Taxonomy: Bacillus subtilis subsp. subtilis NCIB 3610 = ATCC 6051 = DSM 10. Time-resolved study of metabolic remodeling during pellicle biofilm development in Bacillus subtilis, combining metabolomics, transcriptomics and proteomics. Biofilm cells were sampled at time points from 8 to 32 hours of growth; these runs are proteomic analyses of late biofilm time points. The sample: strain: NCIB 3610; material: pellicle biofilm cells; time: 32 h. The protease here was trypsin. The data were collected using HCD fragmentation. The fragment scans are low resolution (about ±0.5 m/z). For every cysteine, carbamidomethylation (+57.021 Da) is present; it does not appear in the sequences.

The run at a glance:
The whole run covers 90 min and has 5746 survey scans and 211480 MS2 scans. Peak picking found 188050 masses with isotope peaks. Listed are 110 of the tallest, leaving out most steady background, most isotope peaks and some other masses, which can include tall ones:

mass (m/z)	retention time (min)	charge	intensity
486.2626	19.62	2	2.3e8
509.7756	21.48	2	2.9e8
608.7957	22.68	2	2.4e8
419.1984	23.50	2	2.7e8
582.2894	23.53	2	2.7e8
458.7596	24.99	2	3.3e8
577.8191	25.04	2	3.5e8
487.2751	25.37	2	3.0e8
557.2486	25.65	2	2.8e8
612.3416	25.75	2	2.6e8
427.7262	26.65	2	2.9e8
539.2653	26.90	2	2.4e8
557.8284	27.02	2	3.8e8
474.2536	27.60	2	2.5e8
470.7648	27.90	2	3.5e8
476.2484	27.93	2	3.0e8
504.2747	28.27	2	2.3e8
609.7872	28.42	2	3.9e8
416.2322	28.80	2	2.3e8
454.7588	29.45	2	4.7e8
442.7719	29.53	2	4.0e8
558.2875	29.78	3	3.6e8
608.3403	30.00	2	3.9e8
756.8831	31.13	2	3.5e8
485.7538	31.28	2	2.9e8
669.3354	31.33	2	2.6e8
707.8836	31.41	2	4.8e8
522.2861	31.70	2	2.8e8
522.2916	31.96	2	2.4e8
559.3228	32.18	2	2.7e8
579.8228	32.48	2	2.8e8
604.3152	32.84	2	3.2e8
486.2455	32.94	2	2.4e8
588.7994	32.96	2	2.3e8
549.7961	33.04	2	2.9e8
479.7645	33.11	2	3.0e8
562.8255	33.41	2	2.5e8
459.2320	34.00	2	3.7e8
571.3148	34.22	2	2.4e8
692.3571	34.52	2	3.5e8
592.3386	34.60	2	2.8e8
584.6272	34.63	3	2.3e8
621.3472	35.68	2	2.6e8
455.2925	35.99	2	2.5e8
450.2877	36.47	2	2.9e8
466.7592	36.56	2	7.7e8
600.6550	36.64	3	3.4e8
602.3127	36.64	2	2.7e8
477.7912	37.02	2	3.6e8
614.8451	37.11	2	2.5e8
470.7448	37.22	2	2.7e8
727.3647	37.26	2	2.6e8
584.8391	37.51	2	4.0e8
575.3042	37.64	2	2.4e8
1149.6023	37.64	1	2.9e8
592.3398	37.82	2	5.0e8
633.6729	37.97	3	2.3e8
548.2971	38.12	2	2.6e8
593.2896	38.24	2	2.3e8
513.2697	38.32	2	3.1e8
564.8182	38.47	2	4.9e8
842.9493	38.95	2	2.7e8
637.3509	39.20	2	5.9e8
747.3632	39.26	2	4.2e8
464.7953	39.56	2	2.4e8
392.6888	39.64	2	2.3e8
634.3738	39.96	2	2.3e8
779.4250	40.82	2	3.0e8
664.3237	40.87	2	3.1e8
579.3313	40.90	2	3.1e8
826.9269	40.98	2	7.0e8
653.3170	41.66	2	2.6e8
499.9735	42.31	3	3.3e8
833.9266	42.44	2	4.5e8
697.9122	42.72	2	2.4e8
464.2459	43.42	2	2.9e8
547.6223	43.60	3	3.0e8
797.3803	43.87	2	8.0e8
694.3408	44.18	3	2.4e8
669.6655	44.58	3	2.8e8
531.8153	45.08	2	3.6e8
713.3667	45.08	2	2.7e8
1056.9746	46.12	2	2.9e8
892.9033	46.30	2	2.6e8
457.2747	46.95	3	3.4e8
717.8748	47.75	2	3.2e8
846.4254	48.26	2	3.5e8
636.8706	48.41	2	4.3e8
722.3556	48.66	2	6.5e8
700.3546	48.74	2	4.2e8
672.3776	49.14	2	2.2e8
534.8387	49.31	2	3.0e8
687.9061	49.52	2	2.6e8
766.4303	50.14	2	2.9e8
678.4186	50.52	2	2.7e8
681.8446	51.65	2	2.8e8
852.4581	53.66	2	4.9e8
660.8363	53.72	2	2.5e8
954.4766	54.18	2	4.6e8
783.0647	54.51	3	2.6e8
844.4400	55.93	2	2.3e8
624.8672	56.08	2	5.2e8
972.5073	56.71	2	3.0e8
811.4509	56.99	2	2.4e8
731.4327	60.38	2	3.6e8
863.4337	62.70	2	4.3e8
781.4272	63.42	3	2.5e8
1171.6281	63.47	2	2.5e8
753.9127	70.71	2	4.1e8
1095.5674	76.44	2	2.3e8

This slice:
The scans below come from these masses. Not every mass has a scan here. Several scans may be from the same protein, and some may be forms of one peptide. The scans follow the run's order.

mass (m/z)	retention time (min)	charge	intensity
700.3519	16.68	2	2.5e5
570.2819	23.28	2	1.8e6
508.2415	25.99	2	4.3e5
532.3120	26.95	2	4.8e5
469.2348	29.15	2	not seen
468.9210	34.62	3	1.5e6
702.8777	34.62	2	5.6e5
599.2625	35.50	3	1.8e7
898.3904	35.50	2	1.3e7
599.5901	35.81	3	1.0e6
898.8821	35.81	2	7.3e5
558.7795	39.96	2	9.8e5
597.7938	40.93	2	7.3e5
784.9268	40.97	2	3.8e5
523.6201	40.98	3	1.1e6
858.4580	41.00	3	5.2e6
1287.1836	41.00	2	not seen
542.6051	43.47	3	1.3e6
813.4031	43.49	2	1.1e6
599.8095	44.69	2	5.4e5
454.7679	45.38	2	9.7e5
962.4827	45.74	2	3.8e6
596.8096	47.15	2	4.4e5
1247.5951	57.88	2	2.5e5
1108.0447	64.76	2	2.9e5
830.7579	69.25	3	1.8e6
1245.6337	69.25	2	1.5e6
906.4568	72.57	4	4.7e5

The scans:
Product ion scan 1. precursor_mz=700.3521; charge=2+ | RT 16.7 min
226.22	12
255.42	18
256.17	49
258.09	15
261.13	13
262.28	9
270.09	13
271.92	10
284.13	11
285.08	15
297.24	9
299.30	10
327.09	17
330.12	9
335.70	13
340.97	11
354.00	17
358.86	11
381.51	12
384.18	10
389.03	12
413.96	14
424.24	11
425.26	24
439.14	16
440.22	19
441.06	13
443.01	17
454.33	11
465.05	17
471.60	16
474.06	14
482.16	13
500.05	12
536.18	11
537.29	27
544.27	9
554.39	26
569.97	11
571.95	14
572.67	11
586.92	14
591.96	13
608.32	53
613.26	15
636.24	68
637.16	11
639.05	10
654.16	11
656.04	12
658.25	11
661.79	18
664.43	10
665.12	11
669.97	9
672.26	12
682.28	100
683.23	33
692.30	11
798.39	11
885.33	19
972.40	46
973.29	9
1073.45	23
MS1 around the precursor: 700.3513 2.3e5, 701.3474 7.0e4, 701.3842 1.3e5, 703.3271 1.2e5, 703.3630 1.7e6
ID: ALAATSSHNATAER (confidence 98%)
From: Stage V sporulation protein AD (spoVAD, P40869)
Fragment ions: y7 at 798.39; y8 at 885.33; y9 at 972.40; y10 at 1073.45; y10++ at 537.29; y12++ at 608.32; b3 at 256.17; b4 at 327.09; y9 isotope at 973.29

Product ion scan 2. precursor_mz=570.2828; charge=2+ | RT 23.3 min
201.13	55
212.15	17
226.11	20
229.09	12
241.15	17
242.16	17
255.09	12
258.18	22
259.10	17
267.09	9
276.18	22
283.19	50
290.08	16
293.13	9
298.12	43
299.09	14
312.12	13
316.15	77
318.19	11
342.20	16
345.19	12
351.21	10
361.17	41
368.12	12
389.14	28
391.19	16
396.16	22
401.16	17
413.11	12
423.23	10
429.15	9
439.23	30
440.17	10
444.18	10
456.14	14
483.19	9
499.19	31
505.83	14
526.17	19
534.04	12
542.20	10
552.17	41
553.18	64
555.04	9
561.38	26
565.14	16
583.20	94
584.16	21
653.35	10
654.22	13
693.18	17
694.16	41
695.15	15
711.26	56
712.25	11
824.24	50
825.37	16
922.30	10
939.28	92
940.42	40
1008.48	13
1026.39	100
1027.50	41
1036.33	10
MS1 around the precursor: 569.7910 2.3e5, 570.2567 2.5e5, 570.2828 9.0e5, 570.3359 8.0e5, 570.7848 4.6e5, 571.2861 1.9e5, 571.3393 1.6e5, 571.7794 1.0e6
ID: LSDLQGSYEK (confidence 99%)
From: Negative transcriptional regulator PadR (padR, P94443)
Fragment ions: y2 at 276.18; y3 at 439.23; y4 at 526.17; y5 at 583.20; y6 at 711.26; y7 at 824.24; y8 at 939.28; y9 at 1026.39; b2 at 201.13; b3 at 316.15; b4 at 429.15; y8-NH3 at 922.30; b3-H2O at 298.12; a4 at 401.16; prec-H2O++ at 561.38; y3 isotope at 440.17; y5 isotope at 584.16; y6 isotope at 712.25; y7 isotope at 825.37; y8 isotope at 940.42; y9 isotope at 1027.50

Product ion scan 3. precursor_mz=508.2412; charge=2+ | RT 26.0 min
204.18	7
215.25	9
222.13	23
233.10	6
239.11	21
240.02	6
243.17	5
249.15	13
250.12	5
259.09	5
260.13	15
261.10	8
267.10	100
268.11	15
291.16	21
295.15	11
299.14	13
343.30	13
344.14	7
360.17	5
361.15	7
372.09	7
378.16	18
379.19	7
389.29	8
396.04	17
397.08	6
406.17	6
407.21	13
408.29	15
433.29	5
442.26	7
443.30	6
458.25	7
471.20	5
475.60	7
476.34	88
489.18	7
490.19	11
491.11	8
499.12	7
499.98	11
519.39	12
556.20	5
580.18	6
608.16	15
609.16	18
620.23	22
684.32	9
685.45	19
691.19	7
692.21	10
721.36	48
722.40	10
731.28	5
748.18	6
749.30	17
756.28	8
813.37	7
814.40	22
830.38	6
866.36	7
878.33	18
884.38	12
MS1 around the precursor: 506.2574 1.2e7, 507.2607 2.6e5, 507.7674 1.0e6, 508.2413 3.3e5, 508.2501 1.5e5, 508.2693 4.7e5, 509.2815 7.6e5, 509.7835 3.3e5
ID: MYTLTDSGK (confidence 85%) / something else (confidence 15%)
From: Negative transcriptional regulator PadR (padR, P94443)
Fragment ions: y2 at 204.18; y3 at 291.16; y4 at 406.17; y6 at 620.23; y7 at 721.36; y7++ at 361.15; y8 at 884.38; b2 at 295.15; b3 at 396.04; y5-H2O at 489.18; y5-NH3 at 490.19; y8-H2O at 866.36; b3-H2O at 378.16; a2 at 267.10; y7 isotope at 722.40

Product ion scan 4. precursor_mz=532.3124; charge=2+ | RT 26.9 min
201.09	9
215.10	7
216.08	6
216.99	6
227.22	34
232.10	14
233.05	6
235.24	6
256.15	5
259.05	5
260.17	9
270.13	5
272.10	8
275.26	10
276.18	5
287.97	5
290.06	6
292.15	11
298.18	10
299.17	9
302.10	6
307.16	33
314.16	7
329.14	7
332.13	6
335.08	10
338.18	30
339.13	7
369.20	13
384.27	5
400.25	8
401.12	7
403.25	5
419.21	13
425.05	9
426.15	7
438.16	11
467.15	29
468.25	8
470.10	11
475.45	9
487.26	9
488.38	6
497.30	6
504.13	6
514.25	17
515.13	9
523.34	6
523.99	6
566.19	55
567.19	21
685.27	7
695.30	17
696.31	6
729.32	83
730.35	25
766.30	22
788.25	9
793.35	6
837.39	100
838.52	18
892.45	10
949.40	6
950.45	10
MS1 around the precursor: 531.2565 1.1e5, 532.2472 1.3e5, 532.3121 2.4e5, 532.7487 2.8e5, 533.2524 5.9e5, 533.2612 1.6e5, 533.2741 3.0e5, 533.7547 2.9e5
ID: IIAAGAEYKK (confidence 99%)
From: Thioredoxin reductase (trxB, P80880)
Fragment ions: y2 at 275.26; y3 at 438.16; y6 at 695.30; y7 at 766.30; y8 at 837.39; y8++ at 419.21; y9 at 950.45; b2 at 227.22; b3 at 298.18; b4 at 369.20; b6 at 497.30; a3 at 270.13; prec-H2O++ at 523.34; y6 isotope at 696.31; y8 isotope at 838.52

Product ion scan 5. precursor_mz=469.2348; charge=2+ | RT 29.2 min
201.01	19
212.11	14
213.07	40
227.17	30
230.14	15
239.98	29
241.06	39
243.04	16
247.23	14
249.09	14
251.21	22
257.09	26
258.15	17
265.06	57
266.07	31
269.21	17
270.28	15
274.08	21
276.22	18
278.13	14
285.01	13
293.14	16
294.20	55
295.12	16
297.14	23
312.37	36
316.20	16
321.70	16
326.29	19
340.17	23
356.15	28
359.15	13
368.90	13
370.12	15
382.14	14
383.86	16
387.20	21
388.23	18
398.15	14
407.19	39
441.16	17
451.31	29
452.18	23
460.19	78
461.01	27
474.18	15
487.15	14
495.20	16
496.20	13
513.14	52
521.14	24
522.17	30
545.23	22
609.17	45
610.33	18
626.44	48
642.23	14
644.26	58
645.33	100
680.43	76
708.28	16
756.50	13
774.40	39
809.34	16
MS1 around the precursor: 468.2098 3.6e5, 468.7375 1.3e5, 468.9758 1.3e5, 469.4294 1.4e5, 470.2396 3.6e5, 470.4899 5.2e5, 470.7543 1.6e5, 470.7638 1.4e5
ID: QEASDLFK (confidence 99%)
From: Negative transcriptional regulator PadR (padR, P94443)
Fragment ions: y2 at 294.20; y3 at 407.19; y4 at 522.17; y5 at 609.17; y6 at 680.43; y7 at 809.34; b6 at 644.26; y2-H2O at 276.22; b2-H2O at 239.98; b2-NH3 at 241.06; b4-H2O at 398.15; b5-H2O at 513.14; a2 at 230.14; prec-H2O++ at 460.19; y5 isotope at 610.33

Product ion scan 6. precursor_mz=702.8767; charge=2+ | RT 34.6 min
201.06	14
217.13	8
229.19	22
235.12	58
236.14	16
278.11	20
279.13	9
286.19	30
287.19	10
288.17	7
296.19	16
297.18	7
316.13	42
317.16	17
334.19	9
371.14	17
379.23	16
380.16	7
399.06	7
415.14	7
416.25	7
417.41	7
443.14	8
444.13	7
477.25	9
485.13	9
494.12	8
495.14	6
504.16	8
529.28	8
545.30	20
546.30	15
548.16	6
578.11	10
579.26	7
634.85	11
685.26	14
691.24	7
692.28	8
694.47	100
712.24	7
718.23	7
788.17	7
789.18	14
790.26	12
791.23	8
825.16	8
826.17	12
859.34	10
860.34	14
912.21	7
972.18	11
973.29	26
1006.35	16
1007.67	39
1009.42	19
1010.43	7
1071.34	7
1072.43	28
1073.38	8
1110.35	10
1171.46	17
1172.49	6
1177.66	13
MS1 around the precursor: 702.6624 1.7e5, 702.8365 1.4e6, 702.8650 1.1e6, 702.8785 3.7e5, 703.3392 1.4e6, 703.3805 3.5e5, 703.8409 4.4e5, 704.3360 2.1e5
ID: VEGIFAAGDIREK (confidence 99%)
From: Thioredoxin reductase (trxB, P80880)
Fragment ions: y4 at 545.30; y8 at 859.34; y9 at 1006.35; b2 at 229.19; b3 at 286.19; b4 at 399.06; b9 at 860.34; b10 at 973.29; y3-NH3 at 415.14; a2 at 201.06; a4 at 371.14

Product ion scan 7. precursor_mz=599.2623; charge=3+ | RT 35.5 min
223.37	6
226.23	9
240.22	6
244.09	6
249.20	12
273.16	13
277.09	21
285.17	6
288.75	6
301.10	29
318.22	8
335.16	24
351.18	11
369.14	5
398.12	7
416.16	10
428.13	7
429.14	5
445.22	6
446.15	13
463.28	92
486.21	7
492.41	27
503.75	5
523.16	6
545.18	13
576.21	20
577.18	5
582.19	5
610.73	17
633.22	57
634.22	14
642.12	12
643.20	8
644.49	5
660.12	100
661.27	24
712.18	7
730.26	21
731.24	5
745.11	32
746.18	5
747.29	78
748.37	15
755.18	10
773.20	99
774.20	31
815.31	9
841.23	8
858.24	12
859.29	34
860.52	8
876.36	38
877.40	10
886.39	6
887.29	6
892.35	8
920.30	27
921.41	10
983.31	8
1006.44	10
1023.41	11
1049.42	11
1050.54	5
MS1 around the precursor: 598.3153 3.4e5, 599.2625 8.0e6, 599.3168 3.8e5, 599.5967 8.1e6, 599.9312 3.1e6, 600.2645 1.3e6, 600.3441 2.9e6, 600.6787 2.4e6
ID: HYDEDIFENGIQCR (confidence 99%)
From: Uncharacterized N-acetyltransferase YvbK (yvbK, O32248)
Fragment ions: y2 at 335.16; y3 at 463.28; y4 at 576.21; y4++ at 288.75; y5 at 633.22; y6 at 747.29; y7 at 876.36; y8 at 1023.41; b2 at 301.10; b3 at 416.16; b4 at 545.18; b5 at 660.12; b6 at 773.20; b7 at 920.30; b8 at 1049.42; b9++ at 582.19; b10++ at 610.73; y3-H2O at 445.22; y3-NH3 at 446.15; y6-NH3 at 730.26; y7-NH3 at 859.29; b3-H2O at 398.12; b5-H2O at 642.12; b6-H2O at 755.18; b4++ or a2 at 273.16; y4 isotope at 577.18; y5 isotope at 634.22; b5 isotope at 661.27; b6 isotope at 774.20; y7 isotope at 877.40; b7 isotope at 921.41; b8 isotope at 1050.54

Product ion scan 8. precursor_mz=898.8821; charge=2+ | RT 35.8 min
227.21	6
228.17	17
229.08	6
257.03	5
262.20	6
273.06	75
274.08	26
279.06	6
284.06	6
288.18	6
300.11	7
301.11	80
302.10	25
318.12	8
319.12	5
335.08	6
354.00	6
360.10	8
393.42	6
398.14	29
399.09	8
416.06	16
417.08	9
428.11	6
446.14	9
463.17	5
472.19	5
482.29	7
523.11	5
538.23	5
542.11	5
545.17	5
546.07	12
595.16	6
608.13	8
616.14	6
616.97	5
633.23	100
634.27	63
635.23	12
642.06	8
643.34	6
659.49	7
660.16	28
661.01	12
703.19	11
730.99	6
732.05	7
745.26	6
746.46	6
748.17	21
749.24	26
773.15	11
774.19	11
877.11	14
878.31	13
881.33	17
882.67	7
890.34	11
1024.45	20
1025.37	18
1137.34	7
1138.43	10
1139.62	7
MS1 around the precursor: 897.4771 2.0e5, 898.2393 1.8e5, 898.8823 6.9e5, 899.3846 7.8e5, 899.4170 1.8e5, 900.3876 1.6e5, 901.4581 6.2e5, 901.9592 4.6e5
Against scan 7, this peptide measures about 0.98 Da heavier. Recurring here: scan 7's b2, b3, b4, b5, b6, y2, y3 and y5.
ID: HYDEDIFEN(+0.98)GIQCR (confidence 99%)
From: Uncharacterized N-acetyltransferase YvbK (yvbK, O32248)
Fragment ions: y2 at 335.08; y3 at 463.17; y5 at 633.23; y6 at 748.17; y7 at 877.11; y8 at 1024.45; y9 at 1137.34; y12++ at 749.24; b2 at 301.11; b3 at 416.06; b4 at 545.17; b5 at 660.16; b6 at 773.15; y2-NH3 at 318.12; y3-NH3 at 446.14; y5-NH3 at 616.14; b3-H2O at 398.14; b5-H2O at 642.06; a2 at 273.06; a6 at 745.26; b3-H2O isotope at 399.09; b5 isotope at 661.01

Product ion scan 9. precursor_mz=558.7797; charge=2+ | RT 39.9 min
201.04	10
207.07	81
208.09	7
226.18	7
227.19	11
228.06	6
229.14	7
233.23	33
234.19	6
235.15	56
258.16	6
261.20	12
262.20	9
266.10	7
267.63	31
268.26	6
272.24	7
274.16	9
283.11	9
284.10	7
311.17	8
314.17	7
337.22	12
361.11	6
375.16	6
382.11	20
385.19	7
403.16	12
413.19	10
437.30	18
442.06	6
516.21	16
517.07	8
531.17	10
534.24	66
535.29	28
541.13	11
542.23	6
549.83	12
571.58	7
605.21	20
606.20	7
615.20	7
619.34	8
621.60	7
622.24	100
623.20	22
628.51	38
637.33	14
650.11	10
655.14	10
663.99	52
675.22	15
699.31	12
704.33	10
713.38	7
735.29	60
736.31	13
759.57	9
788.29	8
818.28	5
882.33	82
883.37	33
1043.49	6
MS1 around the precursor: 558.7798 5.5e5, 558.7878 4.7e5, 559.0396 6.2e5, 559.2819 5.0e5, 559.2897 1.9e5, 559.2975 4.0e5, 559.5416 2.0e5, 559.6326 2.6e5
ID: AYFISCLSR (confidence 99%)
From: Negative transcriptional regulator PadR (padR, P94443)
Fragment ions: y3 at 375.16; y4++ at 268.26; y5 at 622.24; y6 at 735.29; y7 at 882.33; b2 at 235.15; b3 at 382.11; y5-NH3 at 605.21; a2 at 207.07; prec-H2O++ at 549.83; y5-NH3 isotope at 606.20; y5 isotope at 623.20; y6 isotope at 736.31; y7 isotope at 883.37

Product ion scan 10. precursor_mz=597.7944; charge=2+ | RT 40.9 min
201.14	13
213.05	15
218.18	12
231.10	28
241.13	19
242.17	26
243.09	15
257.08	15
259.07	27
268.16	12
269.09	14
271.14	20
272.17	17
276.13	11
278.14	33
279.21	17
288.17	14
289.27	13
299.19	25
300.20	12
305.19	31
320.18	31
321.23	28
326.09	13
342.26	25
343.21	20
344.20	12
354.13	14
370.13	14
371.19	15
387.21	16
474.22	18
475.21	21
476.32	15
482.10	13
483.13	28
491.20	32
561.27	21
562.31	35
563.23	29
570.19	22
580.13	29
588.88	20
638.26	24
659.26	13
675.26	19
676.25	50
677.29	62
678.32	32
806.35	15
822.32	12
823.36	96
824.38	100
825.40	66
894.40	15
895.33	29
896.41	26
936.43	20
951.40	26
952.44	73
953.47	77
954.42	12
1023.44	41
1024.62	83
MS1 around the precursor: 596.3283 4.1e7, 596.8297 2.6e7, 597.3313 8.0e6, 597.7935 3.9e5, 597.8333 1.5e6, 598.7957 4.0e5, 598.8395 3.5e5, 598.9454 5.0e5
ID: EELGQFWSAK (confidence 80%) / something else (confidence 20%)
From: Negative transcriptional regulator PadR (padR, P94443), if the peptide is right
Fragment ions: y2 at 218.18; y3 at 305.19; y4 at 491.20; y5 at 638.26; y7 at 823.36; y8 at 936.43; b2 at 259.07; y2-NH3 at 201.14; y3-NH3 at 288.17; y4-NH3 at 474.22; y7-NH3 at 806.35; b2-H2O at 241.13; b3-H2O at 354.13; a2 at 231.10; prec-H2O++ at 588.88

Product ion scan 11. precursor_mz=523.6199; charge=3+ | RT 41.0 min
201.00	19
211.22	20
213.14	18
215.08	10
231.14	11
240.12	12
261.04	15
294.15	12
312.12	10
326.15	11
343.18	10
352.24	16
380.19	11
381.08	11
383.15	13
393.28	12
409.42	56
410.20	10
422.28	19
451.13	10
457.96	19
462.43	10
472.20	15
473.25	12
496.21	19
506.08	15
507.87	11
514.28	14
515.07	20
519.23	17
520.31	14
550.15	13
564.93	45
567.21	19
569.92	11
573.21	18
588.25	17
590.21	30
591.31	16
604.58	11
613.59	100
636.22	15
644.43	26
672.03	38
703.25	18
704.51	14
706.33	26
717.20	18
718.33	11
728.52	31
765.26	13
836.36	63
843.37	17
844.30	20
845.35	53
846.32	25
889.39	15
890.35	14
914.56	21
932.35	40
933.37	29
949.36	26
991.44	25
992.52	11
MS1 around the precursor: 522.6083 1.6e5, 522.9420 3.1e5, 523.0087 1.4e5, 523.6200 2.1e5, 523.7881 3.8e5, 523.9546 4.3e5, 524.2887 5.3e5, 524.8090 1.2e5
ID: ETIPTIAHGVVFER (confidence 99%)
From: Stage V sporulation protein AD (spoVAD, P40869)
Fragment ions: y3 at 451.13; y4 at 550.15; y6 at 706.33; y7 at 843.37; y7++ at 422.28; y8 at 914.56; y8++ at 457.96; y10++ at 564.93; y11++ at 613.59; y11+++ at 409.42; b2 at 231.14; b2-H2O at 213.14; b3-H2O at 326.15; y9++ or a5 at 514.28

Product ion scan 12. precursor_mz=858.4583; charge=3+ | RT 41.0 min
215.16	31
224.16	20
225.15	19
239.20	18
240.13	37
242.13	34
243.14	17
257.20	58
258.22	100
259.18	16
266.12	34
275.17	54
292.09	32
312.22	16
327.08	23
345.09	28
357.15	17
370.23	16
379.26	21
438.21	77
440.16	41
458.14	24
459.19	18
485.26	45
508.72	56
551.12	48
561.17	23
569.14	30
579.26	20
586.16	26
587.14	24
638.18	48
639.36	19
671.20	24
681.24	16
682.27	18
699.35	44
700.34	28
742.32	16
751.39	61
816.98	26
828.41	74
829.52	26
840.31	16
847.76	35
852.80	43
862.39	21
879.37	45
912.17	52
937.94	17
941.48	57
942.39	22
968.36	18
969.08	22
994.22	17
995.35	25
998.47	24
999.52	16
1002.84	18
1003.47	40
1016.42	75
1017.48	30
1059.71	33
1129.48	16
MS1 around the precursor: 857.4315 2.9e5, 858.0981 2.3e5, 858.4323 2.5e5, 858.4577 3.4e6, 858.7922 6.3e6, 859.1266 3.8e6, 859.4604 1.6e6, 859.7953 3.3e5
ID: KLGADTIEIGTGNSSIHQLSLYQK (confidence 99%)
From: Uncharacterized N-acetyltransferase YvbK (yvbK, O32248)
Fragment ions: y2 at 275.17; y3 at 438.21; y4 at 551.12; y5 at 638.18; y6 at 751.39; y7 at 879.37; y7++ at 440.16; y8 at 1016.42; y8++ at 508.72; y15++ at 816.98; y17++ at 937.94; b2 at 242.13; b4 at 370.23; b5 at 485.26; b6 at 586.16; b7 at 699.35; b8 at 828.41; b9 at 941.48; b10 at 998.47; b12++ at 579.26; b17++ at 847.76; b18++ at 912.17; b19++ at 968.36; y2-H2O at 257.20; y7-NH3 at 862.39; b2-H2O at 224.16; b7-NH3 at 682.27; b21-H2O++ at 1059.71; prec-H2O+++ at 852.80; y5 isotope at 639.36; b8 isotope at 829.52; b9 isotope at 942.39; y8 isotope at 1017.48

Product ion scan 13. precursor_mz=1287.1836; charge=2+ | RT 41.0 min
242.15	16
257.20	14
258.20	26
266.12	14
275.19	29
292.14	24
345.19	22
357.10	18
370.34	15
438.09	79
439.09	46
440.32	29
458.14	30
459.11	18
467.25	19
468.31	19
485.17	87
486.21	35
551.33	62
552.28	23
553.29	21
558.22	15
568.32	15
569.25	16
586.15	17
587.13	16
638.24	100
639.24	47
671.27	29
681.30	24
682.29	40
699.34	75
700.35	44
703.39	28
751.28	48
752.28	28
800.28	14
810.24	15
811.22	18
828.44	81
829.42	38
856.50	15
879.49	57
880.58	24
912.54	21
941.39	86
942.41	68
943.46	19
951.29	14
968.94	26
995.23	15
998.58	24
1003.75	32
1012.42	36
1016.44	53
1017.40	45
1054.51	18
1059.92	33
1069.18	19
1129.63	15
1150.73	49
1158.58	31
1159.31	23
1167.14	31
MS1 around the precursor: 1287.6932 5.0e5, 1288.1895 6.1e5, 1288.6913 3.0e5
Same neutral mass as scan 12, at another charge and at about the same time. The peaks in common include that scan's b10, y2, y3, y4, y5, y6, y7 and y8.
ID: KLGADTIEIGTGNSSIHQLSLYQK (confidence 99%)
From: Uncharacterized N-acetyltransferase YvbK (yvbK, O32248)
Fragment ions: y2 at 275.19; y3 at 438.09; y4 at 551.33; y5 at 638.24; y6 at 751.28; y7 at 879.49; y8 at 1016.44; y9 at 1129.63; b2 at 242.15; b5 at 485.17; b6 at 586.15; b7 at 699.34; b8 at 828.44; b9 at 941.39; b10 at 998.58; b5-H2O at 467.25; b6-NH3 at 569.25; b7-H2O at 681.30; b7-NH3 at 682.29; b8-H2O at 810.24; a6 at 558.22; a7 at 671.27; a8 at 800.28; b5 isotope at 486.21; y4 isotope at 552.28; y5 isotope at 639.24; b7 isotope at 700.35; y6 isotope at 752.28; b8 isotope at 829.42; y7 isotope at 880.58

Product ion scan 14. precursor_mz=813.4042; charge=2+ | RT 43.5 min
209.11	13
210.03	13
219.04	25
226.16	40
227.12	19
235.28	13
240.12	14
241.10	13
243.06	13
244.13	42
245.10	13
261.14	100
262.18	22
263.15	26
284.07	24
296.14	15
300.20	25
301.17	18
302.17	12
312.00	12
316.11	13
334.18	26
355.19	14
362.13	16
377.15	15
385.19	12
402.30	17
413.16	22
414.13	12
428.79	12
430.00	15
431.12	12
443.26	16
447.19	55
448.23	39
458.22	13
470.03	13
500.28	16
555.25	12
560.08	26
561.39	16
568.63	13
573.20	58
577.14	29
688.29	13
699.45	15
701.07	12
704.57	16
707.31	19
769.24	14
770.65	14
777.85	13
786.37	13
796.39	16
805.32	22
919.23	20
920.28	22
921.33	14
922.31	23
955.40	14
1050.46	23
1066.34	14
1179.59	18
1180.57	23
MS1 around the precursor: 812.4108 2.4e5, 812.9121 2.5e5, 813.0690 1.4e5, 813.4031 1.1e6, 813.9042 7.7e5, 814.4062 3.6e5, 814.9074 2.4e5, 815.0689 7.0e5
ID: AFDNEKVDFLWNK (confidence 99%)
From: Thioredoxin reductase (trxB, P80880)
Fragment ions: y2 at 261.14; y3 at 447.19; y5 at 707.31; y11++ at 704.57; y12++ at 777.85; b2 at 219.04; b3 at 334.18; b5 at 577.14; b8 at 919.23; b9 at 1066.34; b10 at 1179.59; y2-H2O at 243.06; y2-NH3 at 244.13; b3-H2O at 316.11; b6-NH3 at 688.29; b7-H2O at 786.37; b5-NH3 or y4 at 560.08

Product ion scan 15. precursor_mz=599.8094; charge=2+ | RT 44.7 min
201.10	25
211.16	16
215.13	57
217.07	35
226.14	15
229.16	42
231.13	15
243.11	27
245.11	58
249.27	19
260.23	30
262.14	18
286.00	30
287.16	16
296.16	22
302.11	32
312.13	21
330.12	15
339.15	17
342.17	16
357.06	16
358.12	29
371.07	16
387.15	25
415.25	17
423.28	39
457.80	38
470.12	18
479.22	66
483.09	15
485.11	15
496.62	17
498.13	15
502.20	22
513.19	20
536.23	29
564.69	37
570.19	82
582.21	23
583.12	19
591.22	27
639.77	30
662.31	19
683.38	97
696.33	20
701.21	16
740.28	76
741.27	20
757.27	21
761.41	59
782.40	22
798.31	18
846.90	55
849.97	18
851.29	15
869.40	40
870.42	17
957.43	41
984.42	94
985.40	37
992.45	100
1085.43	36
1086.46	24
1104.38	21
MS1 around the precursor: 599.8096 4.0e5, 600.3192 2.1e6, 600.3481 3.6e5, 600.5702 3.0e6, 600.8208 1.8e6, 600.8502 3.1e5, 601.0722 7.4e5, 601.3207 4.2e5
ID: LTDEGFITFR (confidence 99%)
From: Negative transcriptional regulator PadR (padR, P94443)
Fragment ions: y3 at 423.28; y4 at 536.23; y5 at 683.38; y5++ at 342.17; y6 at 740.28; y7 at 869.40; y8 at 984.42; y9 at 1085.43; b2 at 215.13; b3 at 330.12; b3-H2O at 312.13; b5-H2O at 498.13; a3 at 302.11; y6 isotope at 741.27; y7 isotope at 870.42; y8 isotope at 985.40; y9 isotope at 1086.46

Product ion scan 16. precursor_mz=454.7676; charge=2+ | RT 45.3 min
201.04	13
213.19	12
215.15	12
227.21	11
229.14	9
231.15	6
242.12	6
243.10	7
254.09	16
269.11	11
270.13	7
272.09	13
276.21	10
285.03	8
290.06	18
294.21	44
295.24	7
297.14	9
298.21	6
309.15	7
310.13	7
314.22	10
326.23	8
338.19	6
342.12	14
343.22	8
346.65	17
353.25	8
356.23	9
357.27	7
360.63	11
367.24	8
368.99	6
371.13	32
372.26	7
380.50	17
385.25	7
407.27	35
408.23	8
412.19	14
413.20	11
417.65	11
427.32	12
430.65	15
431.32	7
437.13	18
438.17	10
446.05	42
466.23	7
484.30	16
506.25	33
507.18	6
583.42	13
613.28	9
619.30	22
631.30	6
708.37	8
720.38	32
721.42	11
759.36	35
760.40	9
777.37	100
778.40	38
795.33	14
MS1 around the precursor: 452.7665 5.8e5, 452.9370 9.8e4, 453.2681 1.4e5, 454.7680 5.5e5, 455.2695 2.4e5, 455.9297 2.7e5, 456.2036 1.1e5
ID: MGTLVIFK (confidence 99%)
From: Uncharacterized protein YkzT (ykzT, C0H406)
Fragment ions: y2 at 294.21; y3 at 407.27; y4 at 506.25; y5 at 619.30; y6 at 720.38; y6++ at 360.63; y7 at 777.37; b3 at 290.06; b3-H2O at 272.09; b4-H2O at 385.25; prec-H2O++ at 446.05; y3 isotope at 408.23; y4 isotope at 507.18; y6 isotope at 721.42; y7 isotope at 778.40

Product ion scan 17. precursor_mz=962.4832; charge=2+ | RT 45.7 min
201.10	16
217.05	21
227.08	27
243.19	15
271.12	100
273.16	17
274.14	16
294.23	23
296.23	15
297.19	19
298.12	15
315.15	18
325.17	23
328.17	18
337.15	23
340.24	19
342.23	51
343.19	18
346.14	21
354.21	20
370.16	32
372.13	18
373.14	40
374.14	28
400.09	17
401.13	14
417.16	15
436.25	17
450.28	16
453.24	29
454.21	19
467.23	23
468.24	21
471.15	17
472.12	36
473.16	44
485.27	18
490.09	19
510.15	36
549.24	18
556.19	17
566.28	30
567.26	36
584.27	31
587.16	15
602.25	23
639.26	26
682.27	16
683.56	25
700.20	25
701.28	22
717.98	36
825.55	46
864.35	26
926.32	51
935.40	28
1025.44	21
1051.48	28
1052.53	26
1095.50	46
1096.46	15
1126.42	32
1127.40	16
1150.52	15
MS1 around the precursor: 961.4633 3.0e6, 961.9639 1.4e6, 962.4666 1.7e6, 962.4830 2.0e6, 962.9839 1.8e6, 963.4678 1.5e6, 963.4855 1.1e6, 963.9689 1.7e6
ID: VGNVTLVDTVTGEESEFK (confidence 99%)
From: Thioredoxin reductase (trxB, P80880)
Fragment ions: y2 at 294.23; y4 at 510.15; y5 at 639.26; y8 at 926.32; y9 at 1025.44; y10 at 1126.42; b3 at 271.12; b4 at 370.16; b5 at 471.15; b6 at 584.27; b5-H2O at 453.24; b6-H2O at 566.28; b6-NH3 at 567.26; a3 at 243.19; y10 isotope at 1127.40

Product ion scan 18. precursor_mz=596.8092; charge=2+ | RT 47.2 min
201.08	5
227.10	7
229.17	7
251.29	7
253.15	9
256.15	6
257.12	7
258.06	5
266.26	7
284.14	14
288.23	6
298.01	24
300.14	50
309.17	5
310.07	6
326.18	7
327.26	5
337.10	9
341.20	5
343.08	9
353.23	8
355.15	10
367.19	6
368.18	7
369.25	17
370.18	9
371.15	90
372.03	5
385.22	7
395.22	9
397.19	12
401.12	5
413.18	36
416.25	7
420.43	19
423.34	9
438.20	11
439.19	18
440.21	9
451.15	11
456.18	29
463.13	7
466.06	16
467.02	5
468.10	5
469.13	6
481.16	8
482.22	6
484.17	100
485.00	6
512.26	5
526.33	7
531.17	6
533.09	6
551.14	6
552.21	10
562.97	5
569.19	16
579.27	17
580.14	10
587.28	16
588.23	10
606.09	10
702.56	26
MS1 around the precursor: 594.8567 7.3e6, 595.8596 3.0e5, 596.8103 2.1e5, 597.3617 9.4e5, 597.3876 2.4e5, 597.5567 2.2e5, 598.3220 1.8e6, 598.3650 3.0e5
ID: (-17.03)-QELHDWLIR (confidence 65%) / something else (confidence 35%)
From: Negative transcriptional regulator PadR (padR, P94443), if the peptide is right
Fragment ions: y2 at 288.23; y3 at 401.12; y4 at 587.28; y6++ at 420.43; b5 at 606.09; b3-NH3 at 337.10; a3 at 326.18

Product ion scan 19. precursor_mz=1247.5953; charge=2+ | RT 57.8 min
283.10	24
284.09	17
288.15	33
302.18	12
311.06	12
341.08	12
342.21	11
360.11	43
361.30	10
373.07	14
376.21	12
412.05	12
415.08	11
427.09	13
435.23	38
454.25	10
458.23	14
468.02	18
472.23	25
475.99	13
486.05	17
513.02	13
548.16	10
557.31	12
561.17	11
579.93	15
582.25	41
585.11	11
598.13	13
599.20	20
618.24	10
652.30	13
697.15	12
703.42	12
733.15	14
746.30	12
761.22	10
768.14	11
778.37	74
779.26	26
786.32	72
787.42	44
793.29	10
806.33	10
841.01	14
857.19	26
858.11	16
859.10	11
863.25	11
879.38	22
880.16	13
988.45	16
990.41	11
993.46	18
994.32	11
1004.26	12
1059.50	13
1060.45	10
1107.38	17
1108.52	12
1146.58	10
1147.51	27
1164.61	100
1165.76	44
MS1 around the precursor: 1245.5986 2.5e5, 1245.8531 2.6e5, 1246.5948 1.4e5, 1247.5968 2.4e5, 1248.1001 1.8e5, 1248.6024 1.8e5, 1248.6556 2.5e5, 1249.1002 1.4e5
ID: VSDLGITDPFDMGSAMAPAAADTIK (confidence 99%)
From: Stage V sporulation protein AD (spoVAD, P40869)
Fragment ions: y6 at 618.24; y8 at 786.32; y10 at 988.45; y11 at 1059.50; y12 at 1146.58; b3 at 302.18; b4 at 415.08; b5 at 472.23; b6 at 585.11; y4-H2O at 458.23; b5-H2O at 454.25; a6 at 557.31; y8 isotope at 787.42; y11 isotope at 1060.45

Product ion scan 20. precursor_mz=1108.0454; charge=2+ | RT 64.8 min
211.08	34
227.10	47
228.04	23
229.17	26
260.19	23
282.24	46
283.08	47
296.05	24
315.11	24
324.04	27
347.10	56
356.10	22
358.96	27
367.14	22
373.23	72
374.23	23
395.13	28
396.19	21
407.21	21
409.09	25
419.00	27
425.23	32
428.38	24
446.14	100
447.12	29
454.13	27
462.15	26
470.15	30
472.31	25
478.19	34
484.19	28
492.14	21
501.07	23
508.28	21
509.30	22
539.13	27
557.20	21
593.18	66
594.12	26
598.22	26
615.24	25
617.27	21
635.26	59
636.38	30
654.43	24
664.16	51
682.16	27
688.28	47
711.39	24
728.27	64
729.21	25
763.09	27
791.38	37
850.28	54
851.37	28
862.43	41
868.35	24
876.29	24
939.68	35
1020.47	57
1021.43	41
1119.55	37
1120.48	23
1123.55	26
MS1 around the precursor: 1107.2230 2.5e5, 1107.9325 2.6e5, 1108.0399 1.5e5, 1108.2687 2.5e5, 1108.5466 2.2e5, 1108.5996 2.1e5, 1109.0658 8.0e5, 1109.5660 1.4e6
ID: GECYTAWAGDELAGVYVLLK (confidence 99%)
From: Uncharacterized N-acetyltransferase YvbK (yvbK, O32248)
Fragment ions: y2 at 260.19; y3 at 373.23; y4 at 472.31; y5 at 635.26; y7 at 791.38; y8 at 862.43; b3 at 347.10; b6 at 682.16; b7 at 868.35; y3-NH3 at 356.10; y5-H2O at 617.27; b4-H2O at 492.14; b5-H2O at 593.18; b6-H2O at 664.16; b7-H2O at 850.28; y3 isotope at 374.23; b5-H2O isotope at 594.12; y5 isotope at 636.38; b7-H2O isotope at 851.37

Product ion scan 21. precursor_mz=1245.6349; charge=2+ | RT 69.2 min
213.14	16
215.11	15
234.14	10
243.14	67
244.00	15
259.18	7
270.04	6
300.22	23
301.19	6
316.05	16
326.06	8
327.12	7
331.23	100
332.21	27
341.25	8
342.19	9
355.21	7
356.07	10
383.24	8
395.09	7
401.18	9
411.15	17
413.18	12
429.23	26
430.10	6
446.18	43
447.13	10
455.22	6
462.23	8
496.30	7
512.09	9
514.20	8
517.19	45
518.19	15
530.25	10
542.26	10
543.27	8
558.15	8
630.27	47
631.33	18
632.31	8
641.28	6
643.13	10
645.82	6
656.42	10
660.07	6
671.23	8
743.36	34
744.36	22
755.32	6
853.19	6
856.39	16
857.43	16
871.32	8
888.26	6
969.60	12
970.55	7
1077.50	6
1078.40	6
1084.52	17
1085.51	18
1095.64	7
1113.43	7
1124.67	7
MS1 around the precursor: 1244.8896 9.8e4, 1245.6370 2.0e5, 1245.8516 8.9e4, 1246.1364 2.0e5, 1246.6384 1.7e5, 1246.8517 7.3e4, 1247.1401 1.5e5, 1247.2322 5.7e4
ID: IELGEETNDELYDLLLLADPSK (confidence 99%)
From: Uncharacterized N-acetyltransferase YvbK (yvbK, O32248)
Fragment ions: y2 at 234.14; y3 at 331.23; y4 at 446.18; y5 at 517.19; y6 at 630.27; y7 at 743.36; y8 at 856.39; y9 at 969.60; y10 at 1084.52; y20++ at 1124.67; b2 at 243.14; b3 at 356.07; b4 at 413.18; b5 at 542.26; b6 at 671.23; y4-NH3 at 429.23; b4-H2O at 395.09; b7-NH3 at 755.32; b10-NH3 at 1113.43; a2 at 215.11; a5 at 514.20; y4-NH3 isotope at 430.10; y4 isotope at 447.13; y5 isotope at 518.19; y6 isotope at 631.33; y9 isotope at 970.55

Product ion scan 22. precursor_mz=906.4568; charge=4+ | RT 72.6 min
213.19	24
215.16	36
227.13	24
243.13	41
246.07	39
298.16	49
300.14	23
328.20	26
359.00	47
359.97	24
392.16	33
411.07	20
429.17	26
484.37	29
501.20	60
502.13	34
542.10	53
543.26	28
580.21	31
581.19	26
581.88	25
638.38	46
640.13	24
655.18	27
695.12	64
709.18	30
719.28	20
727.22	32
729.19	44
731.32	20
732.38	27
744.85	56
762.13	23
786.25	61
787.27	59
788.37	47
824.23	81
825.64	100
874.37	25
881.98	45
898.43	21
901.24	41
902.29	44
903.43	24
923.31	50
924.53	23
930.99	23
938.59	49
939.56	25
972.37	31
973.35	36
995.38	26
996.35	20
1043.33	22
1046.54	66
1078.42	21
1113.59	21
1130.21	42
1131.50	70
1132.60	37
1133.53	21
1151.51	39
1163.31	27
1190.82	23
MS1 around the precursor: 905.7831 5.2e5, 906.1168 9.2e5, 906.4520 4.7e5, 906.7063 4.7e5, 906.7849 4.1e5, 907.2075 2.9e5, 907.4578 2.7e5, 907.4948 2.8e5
ID: IELGEETNDELYDLLLLADPSKDIVDEYLER (confidence 99%)
From: Uncharacterized N-acetyltransferase YvbK (yvbK, O32248)
Fragment ions: y4 at 580.21; y5 at 709.18; y6 at 824.23; y7 at 923.31; y9 at 1151.51; y10++ at 640.13; y12++ at 732.38; y15++ at 881.98; y16++ at 938.59; y17++ at 995.38; y20++ at 1190.82; b2 at 243.13; b5 at 542.10; b10 at 1130.21; b15++ at 874.37; b16++ at 930.99; a2 at 215.16; a3 at 328.20

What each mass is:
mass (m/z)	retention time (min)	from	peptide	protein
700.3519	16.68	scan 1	ALAATSSHNATAER	spoVAD
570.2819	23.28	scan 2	LSDLQGSYEK	padR
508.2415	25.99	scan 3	MYTLTDSGK	padR
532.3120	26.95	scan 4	IIAAGAEYKK	trxB
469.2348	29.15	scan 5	QEASDLFK	padR
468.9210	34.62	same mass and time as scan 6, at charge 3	VEGIFAAGDIREK	trxB
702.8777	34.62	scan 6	VEGIFAAGDIREK	trxB
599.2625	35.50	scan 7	HYDEDIFENGIQCR	yvbK
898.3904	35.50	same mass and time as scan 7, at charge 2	HYDEDIFENGIQCR	yvbK
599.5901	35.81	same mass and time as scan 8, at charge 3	HYDEDIFEN(+0.98)GIQCR	yvbK
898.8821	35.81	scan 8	HYDEDIFEN(+0.98)GIQCR	yvbK
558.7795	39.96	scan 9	AYFISCLSR	padR
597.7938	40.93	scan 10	EELGQFWSAK (uncertain)	padR, if the peptide is right
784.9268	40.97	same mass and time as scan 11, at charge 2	ETIPTIAHGVVFER	spoVAD
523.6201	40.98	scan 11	ETIPTIAHGVVFER	spoVAD
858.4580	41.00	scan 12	KLGADTIEIGTGNSSIHQLSLYQK	yvbK
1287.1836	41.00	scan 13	KLGADTIEIGTGNSSIHQLSLYQK	yvbK
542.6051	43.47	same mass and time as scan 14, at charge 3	AFDNEKVDFLWNK	trxB
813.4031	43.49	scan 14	AFDNEKVDFLWNK	trxB
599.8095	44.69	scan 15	LTDEGFITFR	padR
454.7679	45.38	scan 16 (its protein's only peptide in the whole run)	MGTLVIFK	ykzT (rests on one peptide)
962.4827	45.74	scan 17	VGNVTLVDTVTGEESEFK	trxB
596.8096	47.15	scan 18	(-17.03)-QELHDWLIR (uncertain)	padR, if the peptide is right
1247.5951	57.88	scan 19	VSDLGITDPFDMGSAMAPAAADTIK	spoVAD
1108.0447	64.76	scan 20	GECYTAWAGDELAGVYVLLK	yvbK
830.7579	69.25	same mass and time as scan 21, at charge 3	IELGEETNDELYDLLLLADPSK	yvbK
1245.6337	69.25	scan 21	IELGEETNDELYDLLLLADPSK	yvbK
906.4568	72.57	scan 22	IELGEETNDELYDLLLLADPSKDIVDEYLER	yvbK

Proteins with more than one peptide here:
- Scans 1, 11 and 19: 3 peptides of Stage V sporulation protein AD (spoVAD, P40869). These scans cover residues 132-145, 190-214 and 320-333 of its 338 residues.
- Scans 2, 3, 5, 9 and 15: 5 peptides of Negative transcriptional regulator PadR (padR, P94443). These scans cover residues 48-57, 69-77, 102-118 and 128-137 of its 182 residues. Scans 10 and 18 may belong here too.
- Scans 4, 6, 14 and 17: 4 peptides of Thioredoxin reductase (trxB, P80880). These scans cover residues 109-118, 190-202, 214-231 and 270-282 of its 316 residues.
- Scans 7, 8, 12, 13, 20, 21 and 22: 5 peptides of Uncharacterized N-acetyltransferase YvbK (yvbK, O32248). These scans cover residues 8-58, 94-117 and 133-146 of its 155 residues.